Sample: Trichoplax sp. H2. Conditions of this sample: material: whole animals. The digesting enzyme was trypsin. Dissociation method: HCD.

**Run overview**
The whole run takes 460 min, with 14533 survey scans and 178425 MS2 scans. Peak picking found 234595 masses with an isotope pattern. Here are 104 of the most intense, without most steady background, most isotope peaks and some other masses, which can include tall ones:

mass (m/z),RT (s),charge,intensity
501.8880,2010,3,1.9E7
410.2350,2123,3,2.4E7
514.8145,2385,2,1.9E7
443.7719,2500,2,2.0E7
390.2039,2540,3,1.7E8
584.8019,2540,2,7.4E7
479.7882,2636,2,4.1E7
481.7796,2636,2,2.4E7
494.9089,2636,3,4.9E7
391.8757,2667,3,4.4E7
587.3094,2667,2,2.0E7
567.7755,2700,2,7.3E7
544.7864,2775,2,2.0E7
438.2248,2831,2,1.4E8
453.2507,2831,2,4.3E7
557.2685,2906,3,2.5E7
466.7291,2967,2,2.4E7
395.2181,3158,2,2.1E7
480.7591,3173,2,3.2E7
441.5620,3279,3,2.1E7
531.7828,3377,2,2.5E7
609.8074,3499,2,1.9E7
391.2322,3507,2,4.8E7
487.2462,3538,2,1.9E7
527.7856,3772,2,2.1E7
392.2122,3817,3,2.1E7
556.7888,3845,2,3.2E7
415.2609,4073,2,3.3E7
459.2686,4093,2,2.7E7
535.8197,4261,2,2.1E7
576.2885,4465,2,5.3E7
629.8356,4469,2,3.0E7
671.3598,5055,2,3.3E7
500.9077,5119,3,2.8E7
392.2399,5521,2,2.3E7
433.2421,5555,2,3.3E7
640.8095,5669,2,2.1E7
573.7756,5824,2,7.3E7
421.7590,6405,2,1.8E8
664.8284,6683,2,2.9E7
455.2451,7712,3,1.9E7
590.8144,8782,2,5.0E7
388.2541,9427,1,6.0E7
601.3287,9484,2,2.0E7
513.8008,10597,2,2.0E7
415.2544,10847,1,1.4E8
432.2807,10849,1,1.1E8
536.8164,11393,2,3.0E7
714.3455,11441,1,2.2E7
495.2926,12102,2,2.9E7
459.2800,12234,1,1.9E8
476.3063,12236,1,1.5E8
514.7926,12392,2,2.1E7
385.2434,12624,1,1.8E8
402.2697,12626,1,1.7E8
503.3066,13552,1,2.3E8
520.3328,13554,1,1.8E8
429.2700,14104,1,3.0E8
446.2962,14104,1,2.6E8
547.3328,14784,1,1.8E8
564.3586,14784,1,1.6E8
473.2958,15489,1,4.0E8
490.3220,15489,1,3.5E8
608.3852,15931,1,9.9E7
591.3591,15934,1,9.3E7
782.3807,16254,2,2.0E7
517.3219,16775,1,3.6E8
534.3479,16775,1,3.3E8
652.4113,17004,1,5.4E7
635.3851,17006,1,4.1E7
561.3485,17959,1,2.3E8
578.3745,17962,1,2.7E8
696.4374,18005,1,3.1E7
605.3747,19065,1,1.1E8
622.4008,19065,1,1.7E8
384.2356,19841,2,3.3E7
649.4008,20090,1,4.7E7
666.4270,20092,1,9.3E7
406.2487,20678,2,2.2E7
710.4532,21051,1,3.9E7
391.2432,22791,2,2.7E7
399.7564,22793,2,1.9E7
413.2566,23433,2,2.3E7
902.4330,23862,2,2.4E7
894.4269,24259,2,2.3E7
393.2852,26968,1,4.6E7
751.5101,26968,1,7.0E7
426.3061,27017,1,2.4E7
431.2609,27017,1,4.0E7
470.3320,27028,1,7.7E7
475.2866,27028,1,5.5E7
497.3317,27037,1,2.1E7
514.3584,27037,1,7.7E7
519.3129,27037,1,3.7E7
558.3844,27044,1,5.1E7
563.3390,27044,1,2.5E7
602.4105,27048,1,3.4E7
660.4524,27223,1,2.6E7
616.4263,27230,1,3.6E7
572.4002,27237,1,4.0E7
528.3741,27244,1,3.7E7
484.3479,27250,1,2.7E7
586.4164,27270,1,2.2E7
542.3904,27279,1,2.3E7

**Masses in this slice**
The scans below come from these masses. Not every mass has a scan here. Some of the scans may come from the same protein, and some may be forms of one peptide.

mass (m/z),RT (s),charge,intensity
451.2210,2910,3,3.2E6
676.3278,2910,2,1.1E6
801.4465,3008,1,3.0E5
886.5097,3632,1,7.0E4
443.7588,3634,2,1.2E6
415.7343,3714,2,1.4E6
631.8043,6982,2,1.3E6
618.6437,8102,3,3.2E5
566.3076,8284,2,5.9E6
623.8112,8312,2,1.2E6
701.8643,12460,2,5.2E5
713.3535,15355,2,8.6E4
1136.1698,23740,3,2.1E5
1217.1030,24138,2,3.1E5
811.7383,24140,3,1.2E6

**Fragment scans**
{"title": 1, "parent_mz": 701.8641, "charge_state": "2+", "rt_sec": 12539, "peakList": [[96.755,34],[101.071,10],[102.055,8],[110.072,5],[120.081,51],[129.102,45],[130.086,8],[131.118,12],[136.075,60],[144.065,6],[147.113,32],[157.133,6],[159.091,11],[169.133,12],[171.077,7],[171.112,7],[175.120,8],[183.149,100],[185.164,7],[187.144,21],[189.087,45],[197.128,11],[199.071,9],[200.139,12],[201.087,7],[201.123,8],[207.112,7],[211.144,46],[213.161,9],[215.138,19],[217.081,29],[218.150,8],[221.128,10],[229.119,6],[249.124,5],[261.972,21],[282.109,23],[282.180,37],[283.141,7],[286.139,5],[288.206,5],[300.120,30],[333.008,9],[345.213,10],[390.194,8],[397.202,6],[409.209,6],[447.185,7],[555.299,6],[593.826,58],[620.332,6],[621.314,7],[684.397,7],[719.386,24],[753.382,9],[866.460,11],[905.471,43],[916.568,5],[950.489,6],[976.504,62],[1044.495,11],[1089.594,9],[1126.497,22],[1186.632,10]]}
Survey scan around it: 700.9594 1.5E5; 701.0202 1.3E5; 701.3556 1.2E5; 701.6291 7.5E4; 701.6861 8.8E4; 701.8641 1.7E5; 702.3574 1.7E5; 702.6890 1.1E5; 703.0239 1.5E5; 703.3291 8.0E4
Fragment annotation:
* 976.504 = y9
* 593.826 = y11(2+)
* 189.087 = a2
* 129.102 = y1-18
* 905.471 = y8
* 282.180 = PLA internal
* 147.113 = y1
* 217.081 = b2
* 719.386 = y7
* 200.139 = y2-18
* 159.091 = immonium W
* 1186.632 = y11
* 199.071 = b2-18
* 1089.594 = y10
* 130.086 = y1-17
* 218.150 = y2
* 201.123 = y2-17
* 102.055 = immonium E
* 409.209 = b4-18
* 286.139 = a3
Best match: SEPLAWSTELAAK - almost certain

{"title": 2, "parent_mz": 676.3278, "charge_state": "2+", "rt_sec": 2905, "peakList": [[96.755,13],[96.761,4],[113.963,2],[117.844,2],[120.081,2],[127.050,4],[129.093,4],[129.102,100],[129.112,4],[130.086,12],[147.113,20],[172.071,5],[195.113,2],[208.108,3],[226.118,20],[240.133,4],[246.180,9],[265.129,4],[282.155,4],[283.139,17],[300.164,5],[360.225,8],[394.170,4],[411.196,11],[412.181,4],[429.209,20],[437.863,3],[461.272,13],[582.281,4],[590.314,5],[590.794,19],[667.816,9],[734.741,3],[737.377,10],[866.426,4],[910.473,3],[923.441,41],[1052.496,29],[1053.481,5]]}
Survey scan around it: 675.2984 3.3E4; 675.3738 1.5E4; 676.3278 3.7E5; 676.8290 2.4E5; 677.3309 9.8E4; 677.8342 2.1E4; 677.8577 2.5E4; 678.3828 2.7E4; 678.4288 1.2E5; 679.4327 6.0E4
Fragment annotation:
* 129.102 = y1-18
* 923.441 = y8
* 1052.496 = y9
* 147.113 = y1
* 429.209 = b4
* 590.794 = y10(2+)
* 283.139 = b3-17
* 461.272 = y4
* 130.086 = y1-17
* 411.196 = b4-18
* 737.377 = y6
* 246.180 = y2
* 667.816 = precursor-17(2+)
* 360.225 = y3
* 300.164 = b3
* 172.071 = b2
* 590.314 = y5
* 412.181 = b4-17
* 582.281 = y10-17(2+)
* 866.426 = y7
* 282.155 = b3-18
* 120.081 = immonium F
Best match: GNKEGEFETNVK - almost certain

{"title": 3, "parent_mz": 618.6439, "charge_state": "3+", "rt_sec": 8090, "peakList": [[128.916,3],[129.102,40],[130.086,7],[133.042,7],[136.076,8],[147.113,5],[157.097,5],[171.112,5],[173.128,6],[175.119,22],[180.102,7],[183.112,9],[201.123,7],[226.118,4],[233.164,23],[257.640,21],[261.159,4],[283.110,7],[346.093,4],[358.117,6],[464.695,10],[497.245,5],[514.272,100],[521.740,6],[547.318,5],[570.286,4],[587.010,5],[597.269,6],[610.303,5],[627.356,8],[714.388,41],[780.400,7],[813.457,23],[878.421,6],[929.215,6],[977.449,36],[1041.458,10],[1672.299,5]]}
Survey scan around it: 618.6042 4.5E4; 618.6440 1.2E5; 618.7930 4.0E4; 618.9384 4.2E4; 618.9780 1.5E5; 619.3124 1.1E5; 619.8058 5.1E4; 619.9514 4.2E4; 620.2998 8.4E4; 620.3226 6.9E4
Fragment annotation:
* 514.272 = y4
* 714.388 = y6
* 129.102 = a2
* 813.457 = y7
* 175.119 = y1
* 257.640 = y4(2+)
* 464.695 = b9(2+)
* 1041.458 = b10
* 183.112 = SL-18 internal
* 627.356 = y5
* 201.123 = SL internal
* 173.128 = SL-28 internal
* 497.245 = y4-17
* 157.097 = b2
* 226.118 = PQ internal
Best match: VGM[+15.9949]EDAHTAIVSLPQNR - highly likely

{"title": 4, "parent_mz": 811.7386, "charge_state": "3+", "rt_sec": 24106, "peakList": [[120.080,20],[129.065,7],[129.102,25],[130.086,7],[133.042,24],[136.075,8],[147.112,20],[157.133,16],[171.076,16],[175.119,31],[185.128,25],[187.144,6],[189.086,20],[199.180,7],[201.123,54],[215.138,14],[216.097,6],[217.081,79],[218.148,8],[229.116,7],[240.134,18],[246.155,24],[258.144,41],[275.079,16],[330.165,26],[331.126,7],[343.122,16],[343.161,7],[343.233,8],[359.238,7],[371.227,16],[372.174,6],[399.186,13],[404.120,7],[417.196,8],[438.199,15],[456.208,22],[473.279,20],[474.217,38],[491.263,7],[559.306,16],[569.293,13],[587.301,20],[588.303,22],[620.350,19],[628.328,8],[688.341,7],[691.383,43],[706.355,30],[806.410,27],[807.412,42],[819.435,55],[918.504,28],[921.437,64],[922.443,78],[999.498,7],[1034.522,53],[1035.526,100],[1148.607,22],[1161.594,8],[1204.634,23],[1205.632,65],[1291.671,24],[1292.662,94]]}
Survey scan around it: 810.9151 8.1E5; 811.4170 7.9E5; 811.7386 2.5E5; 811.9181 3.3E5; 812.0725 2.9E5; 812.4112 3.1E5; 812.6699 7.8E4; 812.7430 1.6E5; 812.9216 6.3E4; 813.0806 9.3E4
Fragment annotation:
* 819.435 = y7
* 201.123 = y2-17
* 706.355 = y6
* 918.504 = y8
* 185.128 = b2
* 129.102 = y1-18
* 133.042 = immonium C(cam)
* 147.112 = y1
* 157.133 = a2
* 218.148 = y2
* 628.328 = b6
* 1161.594 = y10
* 130.086 = y1-17
* 999.498 = b9
* 688.341 = y6-18
* 491.263 = y4
Best match: LAITNDLEEIC[+57.0215]NEVLNTC[+57.0215]LAK - almost certain
Apparently also in the isolation window: TDISGLIDDAFNLAR, charge 2, m/z 810.91; its peaks: y1 175.119, b2 217.081, y2 246.155, b3 330.165, y3 359.238, b4 417.196, y4 473.279, b5 474.217, b6 587.301, y5 620.350, y6 691.383, y7 806.410, y8 921.437, y9 1034.522, y11 1204.634

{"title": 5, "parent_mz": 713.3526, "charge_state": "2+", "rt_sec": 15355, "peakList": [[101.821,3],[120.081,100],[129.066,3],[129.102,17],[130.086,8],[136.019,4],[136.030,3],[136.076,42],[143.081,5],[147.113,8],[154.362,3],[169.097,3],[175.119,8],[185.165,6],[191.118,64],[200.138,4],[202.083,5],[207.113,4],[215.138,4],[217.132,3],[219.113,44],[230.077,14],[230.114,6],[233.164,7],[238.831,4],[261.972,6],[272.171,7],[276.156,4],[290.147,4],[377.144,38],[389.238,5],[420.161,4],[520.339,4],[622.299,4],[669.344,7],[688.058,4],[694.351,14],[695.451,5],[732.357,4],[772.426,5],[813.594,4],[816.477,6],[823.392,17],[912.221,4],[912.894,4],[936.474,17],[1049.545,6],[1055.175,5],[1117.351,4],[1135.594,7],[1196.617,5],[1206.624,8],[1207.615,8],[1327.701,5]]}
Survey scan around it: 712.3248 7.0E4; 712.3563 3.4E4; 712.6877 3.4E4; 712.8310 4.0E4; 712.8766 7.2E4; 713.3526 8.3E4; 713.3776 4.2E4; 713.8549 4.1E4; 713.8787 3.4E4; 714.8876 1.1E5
Fragment annotation:
* 120.081 = immonium F
* 136.076 = immonium Y
* 377.144 = b3
* 823.392 = y6
* 936.474 = y7
* 694.351 = y5
* 230.077 = b2
* 175.119 = y1
* 1049.545 = y8
* 1196.617 = y9
* 202.083 = a2
* 732.357 = b6
Best match: NDFLIEINEYR - almost certain
Apparently also in the isolation window: FAAGDFTQVVLEK, charge 2, m/z 712.87; its peaks: y1 147.113, b2 219.113, y2 276.156, b3 290.147, y3 389.238, y7 816.477, y10 1135.594, y11 1206.624

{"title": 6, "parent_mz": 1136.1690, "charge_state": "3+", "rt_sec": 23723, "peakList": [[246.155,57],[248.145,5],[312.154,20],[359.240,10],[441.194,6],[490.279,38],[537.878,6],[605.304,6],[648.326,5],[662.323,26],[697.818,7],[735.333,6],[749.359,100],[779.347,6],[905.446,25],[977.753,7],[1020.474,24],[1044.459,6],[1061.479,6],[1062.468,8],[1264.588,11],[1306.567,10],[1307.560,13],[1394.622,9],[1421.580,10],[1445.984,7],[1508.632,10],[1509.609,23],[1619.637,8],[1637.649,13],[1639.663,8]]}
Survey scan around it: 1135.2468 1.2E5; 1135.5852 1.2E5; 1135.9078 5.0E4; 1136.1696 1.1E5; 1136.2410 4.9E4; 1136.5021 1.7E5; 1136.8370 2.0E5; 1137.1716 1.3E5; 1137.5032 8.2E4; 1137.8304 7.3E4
Fragment annotation:
* 749.359 = y7
* 246.155 = y2
* 490.279 = y4
* 662.323 = y6
* 905.446 = y9
* 1020.474 = y10
* 312.154 = PVD internal
* 1637.649 = y16
* 1307.560 = y13 13C
* 359.240 = y3
* 1306.567 = y13
* 1421.580 = y14
* 1508.632 = y15
* 1394.622 = b13
* 1619.637 = y16-18
* 605.304 = y5
* 441.194 = PVDE internal
Best match: TTPVDEYGESLAMYLVESDGNDDGVSGDMIAR - highly likely

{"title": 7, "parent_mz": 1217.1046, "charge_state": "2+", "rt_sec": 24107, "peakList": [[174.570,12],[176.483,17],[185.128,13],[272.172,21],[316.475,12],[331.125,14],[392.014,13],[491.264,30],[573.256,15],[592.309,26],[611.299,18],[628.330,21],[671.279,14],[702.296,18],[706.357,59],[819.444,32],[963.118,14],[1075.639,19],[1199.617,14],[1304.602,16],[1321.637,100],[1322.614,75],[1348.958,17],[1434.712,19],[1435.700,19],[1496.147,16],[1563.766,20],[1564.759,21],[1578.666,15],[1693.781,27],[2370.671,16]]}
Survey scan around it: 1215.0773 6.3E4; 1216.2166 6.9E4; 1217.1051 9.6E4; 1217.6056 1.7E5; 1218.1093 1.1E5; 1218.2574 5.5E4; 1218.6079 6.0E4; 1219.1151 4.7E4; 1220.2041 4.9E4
The same neutral mass as scan 4, at another charge and at about the same time. The peaks in common include that scan's b2, b6, y4, y6 and y7.
Fragment annotation:
* 1321.637 = y11
* 706.357 = y6
* 819.444 = y7
* 491.264 = y4
* 592.309 = y5
* 628.330 = b6
* 1564.759 = y13 13C
* 1563.766 = y13
* 1434.712 = y12
* 611.299 = b6-17
* 1304.602 = y11-17
* 331.125 = TND internal
* 185.128 = b2
Best match: LAITNDLEEIC[+57.0215]NEVLNTC[+57.0215]LAK - highly likely

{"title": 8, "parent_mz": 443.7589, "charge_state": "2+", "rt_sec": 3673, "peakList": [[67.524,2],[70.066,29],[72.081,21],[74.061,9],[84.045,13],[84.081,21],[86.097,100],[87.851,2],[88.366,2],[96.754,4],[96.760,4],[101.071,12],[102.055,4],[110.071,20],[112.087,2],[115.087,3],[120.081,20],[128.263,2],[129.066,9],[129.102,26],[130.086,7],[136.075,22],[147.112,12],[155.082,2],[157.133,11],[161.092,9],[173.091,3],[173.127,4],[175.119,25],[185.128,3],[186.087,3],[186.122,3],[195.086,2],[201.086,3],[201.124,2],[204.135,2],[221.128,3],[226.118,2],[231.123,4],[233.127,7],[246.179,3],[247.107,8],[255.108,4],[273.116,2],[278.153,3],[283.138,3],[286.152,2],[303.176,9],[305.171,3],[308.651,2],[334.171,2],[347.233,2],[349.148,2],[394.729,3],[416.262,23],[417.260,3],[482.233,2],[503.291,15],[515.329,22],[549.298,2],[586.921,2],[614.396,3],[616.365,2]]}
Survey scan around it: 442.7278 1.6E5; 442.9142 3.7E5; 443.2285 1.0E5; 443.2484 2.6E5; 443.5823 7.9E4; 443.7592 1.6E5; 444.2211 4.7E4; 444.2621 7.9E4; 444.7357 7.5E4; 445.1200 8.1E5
Fragment annotation:
* 86.097 = immonium L/I
* 175.119 = y1
* 416.262 = y3
* 515.329 = y4
* 72.081 = immonium V
* 84.045 = immonium Q-17
* 101.071 = a2
* 129.066 = b2
* 303.176 = y2
* 255.108 = b4-18
* 186.087 = b3
* 614.396 = y5
* 273.116 = b4
* 286.152 = y2-17
* 112.087 = immonium R-17
Best match: AGGSVVLQR - almost certain

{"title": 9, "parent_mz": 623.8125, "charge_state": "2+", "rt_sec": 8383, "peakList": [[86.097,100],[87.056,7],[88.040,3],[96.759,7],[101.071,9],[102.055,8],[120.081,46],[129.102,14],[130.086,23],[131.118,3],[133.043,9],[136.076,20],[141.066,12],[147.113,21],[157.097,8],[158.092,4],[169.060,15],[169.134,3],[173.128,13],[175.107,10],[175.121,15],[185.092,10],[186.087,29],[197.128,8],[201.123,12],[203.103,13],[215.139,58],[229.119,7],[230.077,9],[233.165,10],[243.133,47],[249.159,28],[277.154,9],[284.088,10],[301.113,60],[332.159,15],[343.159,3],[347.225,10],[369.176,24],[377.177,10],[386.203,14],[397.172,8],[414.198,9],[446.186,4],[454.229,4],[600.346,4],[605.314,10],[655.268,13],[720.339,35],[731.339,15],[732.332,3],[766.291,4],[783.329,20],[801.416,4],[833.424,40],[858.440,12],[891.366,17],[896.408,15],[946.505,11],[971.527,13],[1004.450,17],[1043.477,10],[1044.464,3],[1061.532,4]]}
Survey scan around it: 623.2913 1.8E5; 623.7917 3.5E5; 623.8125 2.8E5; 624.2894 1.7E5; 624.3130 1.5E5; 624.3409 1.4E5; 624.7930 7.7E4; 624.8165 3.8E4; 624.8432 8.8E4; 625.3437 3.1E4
Fragment annotation:
* 86.097 = immonium L/I
* 301.113 = b3
* 833.424 = y7
* 720.339 = y6
* 186.087 = b2
* 130.086 = y1-17
* 147.113 = y1
* 169.060 = b2-17
* 129.102 = y1-18
* 386.203 = a4
* 946.505 = y8
* 284.088 = b3-17
* 605.314 = y5
* 347.225 = y3
* 414.198 = b4
* 397.172 = b4-17
* 102.055 = immonium E
* 87.056 = immonium N
* 1061.532 = y9
* 158.092 = a2
* 343.159 = NDL internal
* 88.040 = immonium D
Best match: ANDLIDEESIK - almost certain
Apparently also in the isolation window: TTFLQYDSDR, charge 2, m/z 623.29; its peaks: b2 203.103, y3 377.177, y5 655.268, y6 783.329, y7 896.408, y8 1043.477

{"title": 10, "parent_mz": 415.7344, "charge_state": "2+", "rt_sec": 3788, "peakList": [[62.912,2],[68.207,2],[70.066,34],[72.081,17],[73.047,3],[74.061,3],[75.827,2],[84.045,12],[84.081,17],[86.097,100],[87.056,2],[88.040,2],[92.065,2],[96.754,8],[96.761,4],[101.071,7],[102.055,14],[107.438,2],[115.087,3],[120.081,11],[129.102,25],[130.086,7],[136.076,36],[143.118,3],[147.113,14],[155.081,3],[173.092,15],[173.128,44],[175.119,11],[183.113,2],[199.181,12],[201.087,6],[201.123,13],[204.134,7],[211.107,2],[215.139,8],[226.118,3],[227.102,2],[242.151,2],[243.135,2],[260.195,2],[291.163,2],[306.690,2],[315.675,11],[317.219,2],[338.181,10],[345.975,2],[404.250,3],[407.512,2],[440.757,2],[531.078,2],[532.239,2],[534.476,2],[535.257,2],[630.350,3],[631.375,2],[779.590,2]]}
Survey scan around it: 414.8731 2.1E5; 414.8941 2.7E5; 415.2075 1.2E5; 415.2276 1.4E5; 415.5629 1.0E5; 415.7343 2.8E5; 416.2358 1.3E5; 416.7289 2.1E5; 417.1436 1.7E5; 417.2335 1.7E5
Fragment annotation:
* 86.097 = immonium L/I
* 173.128 = a2
* 70.066 = immonium P
* 129.102 = y1-18
* 72.081 = immonium V
* 84.081 = immonium K-17
* 102.055 = immonium E
* 147.113 = y1
* 201.123 = b2
* 84.045 = immonium E-18
* 315.675 = y6(2+)
* 215.139 = EI-28 internal
* 204.134 = y2
* 130.086 = y1-17
* 630.350 = y6
* 404.250 = y4
* 74.061 = a1
* 183.113 = b2-18
* 243.135 = EI internal
* 227.102 = PE internal
* 291.163 = y3
Best match: TVPEISGK - almost certain

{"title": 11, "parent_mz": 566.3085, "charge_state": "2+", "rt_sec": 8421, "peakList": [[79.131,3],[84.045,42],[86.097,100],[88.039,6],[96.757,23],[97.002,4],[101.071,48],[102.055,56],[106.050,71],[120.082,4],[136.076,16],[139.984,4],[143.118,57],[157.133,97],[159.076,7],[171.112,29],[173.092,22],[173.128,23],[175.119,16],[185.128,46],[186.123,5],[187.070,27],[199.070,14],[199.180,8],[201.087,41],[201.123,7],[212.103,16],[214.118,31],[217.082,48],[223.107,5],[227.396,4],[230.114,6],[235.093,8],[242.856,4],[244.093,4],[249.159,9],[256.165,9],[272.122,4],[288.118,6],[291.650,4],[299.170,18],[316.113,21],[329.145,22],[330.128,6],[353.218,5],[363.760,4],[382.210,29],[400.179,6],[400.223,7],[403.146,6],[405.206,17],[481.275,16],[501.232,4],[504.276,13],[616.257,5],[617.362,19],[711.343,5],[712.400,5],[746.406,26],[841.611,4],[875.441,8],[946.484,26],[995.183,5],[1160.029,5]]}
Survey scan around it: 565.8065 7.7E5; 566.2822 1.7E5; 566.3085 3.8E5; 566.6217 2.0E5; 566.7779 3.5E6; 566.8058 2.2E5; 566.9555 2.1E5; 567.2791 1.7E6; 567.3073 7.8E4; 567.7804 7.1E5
Fragment annotation:
* 86.097 = immonium L/I
* 157.133 = a2
* 102.055 = immonium E
* 185.128 = b2
* 84.045 = immonium E-18
* 746.406 = y6
* 946.484 = y8
* 617.362 = y5
* 405.206 = y3
* 175.119 = y1
* 504.276 = y4
* 256.165 = b3
* 875.441 = y7
* 330.128 = AEE internal
Best match: AIAEELVTER selected as M+1 - highly likely

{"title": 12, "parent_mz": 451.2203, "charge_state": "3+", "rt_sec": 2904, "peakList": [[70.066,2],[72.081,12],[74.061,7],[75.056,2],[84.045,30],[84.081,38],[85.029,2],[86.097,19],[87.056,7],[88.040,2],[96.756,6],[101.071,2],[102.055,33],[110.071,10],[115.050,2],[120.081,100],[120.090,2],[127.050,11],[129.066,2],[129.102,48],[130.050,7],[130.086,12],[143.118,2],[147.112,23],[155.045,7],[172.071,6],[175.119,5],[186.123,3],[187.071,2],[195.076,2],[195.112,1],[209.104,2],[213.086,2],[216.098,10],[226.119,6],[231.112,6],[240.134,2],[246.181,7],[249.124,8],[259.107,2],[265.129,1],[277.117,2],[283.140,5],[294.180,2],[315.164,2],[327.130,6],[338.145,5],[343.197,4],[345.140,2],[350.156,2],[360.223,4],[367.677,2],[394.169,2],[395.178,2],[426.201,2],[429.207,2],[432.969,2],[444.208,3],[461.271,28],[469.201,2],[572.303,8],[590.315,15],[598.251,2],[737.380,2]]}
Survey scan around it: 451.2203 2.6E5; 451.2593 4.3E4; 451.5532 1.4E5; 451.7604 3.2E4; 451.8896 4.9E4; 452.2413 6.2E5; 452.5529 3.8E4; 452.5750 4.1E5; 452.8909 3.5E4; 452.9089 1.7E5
The same neutral mass as scan 2, at another charge and at about the same time. Recurring here: that scan's b2, b4, y1, y2, y3, y4, y5 and y6.
Fragment annotation:
* 120.081 = immonium F
* 129.102 = y1-18
* 84.081 = immonium K-17
* 102.055 = immonium E
* 84.045 = immonium E-18
* 461.271 = y4
* 147.112 = y1
* 590.315 = y5
* 130.086 = y1-17
* 72.081 = immonium V
* 216.098 = TN internal
* 572.303 = y5-18
* 249.124 = EF-28 internal
* 74.061 = y1(2+)
* 87.056 = immonium N
* 155.045 = b2-17
* 246.181 = y2
* 172.071 = b2
* 327.130 = ETN-18 internal
* 283.140 = b3-17
* 343.197 = y3-17
* 360.223 = y3
* 444.208 = KEGE internal
* 429.207 = b4
* 187.071 = EG internal
* 345.140 = ETN internal
* 469.201 = b5-17
* 259.107 = EF-18 internal
* 277.117 = EF internal
* 737.380 = y6
* 315.164 = KEG internal
* 598.251 = b6-17
Best match: GNKEGEFETNVK - almost certain

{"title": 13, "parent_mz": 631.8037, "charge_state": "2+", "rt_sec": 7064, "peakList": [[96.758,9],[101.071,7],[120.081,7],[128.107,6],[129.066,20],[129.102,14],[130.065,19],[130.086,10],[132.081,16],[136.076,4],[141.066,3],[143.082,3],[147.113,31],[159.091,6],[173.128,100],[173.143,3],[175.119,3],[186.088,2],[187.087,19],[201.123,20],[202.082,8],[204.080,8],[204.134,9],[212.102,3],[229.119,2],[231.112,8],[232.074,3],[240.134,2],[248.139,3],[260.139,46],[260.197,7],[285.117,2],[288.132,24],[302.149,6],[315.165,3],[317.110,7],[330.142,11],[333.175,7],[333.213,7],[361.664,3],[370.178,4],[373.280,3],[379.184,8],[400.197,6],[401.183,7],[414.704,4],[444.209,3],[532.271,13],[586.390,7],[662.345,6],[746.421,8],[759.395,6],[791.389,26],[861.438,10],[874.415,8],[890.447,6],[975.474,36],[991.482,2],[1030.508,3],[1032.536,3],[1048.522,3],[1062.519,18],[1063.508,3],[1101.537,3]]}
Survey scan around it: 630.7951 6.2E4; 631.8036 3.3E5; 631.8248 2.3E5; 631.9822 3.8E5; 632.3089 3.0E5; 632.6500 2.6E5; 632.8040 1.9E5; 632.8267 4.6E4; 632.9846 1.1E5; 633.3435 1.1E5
Fragment annotation:
* 260.139 = a2
* 975.474 = y9
* 147.113 = y1
* 288.132 = b2
* 129.102 = y1-18
* 532.271 = y5
* 130.086 = y1-17
* 204.134 = y2
* 874.415 = y8
* 101.071 = immonium Q
* 333.175 = y3
* 759.395 = y7
* 159.091 = immonium W
* 444.209 = y4-17
* 315.165 = y3-18
Best match: TWTDNIAQEGK - almost certain
Apparently also in the isolation window: SISNDC[+57.0215]GGVIIK, charge 2, m/z 631.83; its peaks: b2 201.123, y2 260.197, y3 373.280, y6 586.390, y7 746.421, y10 1062.519

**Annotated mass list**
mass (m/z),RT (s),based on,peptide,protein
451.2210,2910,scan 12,GNKEGEFETNVK,SCP domain-containing protein (B3RTD2)
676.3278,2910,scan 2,GNKEGEFETNVK,SCP domain-containing protein (B3RTD2)
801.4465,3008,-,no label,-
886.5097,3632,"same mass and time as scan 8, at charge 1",AGGSVVLQR,PPM-type phosphatase domain-containing protein (B3RKA5)
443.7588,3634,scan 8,AGGSVVLQR,PPM-type phosphatase domain-containing protein (B3RKA5)
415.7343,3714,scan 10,TVPEISGK,SCP domain-containing protein (B3RTD2)
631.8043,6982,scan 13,TWTDNIAQEGK,SCP domain-containing protein (B3RTD2)
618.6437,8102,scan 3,VGM[+15.9949]EDAHTAIVSLPQNR,PPM-type phosphatase domain-containing protein (B3RKA5)
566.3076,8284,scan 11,AIAEELVTER selected as M+1,Hcy-binding domain-containing protein (B3RR63)
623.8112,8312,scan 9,ANDLIDEESIK,SCP domain-containing protein (B3RTD2)
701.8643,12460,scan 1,SEPLAWSTELAAK,SCP domain-containing protein (B3RTD2)
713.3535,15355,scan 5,NDFLIEINEYR,SCP domain-containing protein (B3RTD2)
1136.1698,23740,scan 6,TTPVDEYGESLAMYLVESDGNDDGVSGDMIAR,SCP domain-containing protein (B3RTD2)
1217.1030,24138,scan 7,LAITNDLEEIC[+57.0215]NEVLNTC[+57.0215]LAK,PPM-type phosphatase domain-containing protein (B3RKA5)
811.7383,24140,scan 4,LAITNDLEEIC[+57.0215]NEVLNTC[+57.0215]LAK,PPM-type phosphatase domain-containing protein (B3RKA5)

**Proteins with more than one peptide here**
- Scans 1, 2, 5, 6, 9, 10, 12 and 13: 7 peptides of SCP domain-containing protein (TRIADDRAFT_63799, B3RTD2, Trichoplax adhaerens). These scans cover residues 242-252, 257-269, 274-316, 372-383, 436-446 and 468-475 of its 550 residues.
- Scans 3, 4, 7 and 8: 3 peptides of PPM-type phosphatase domain-containing protein (TRIADDRAFT_52773, B3RKA5, Trichoplax adhaerens). These scans cover residues 34-50, 206-214 and 285-305 of its 432 residues.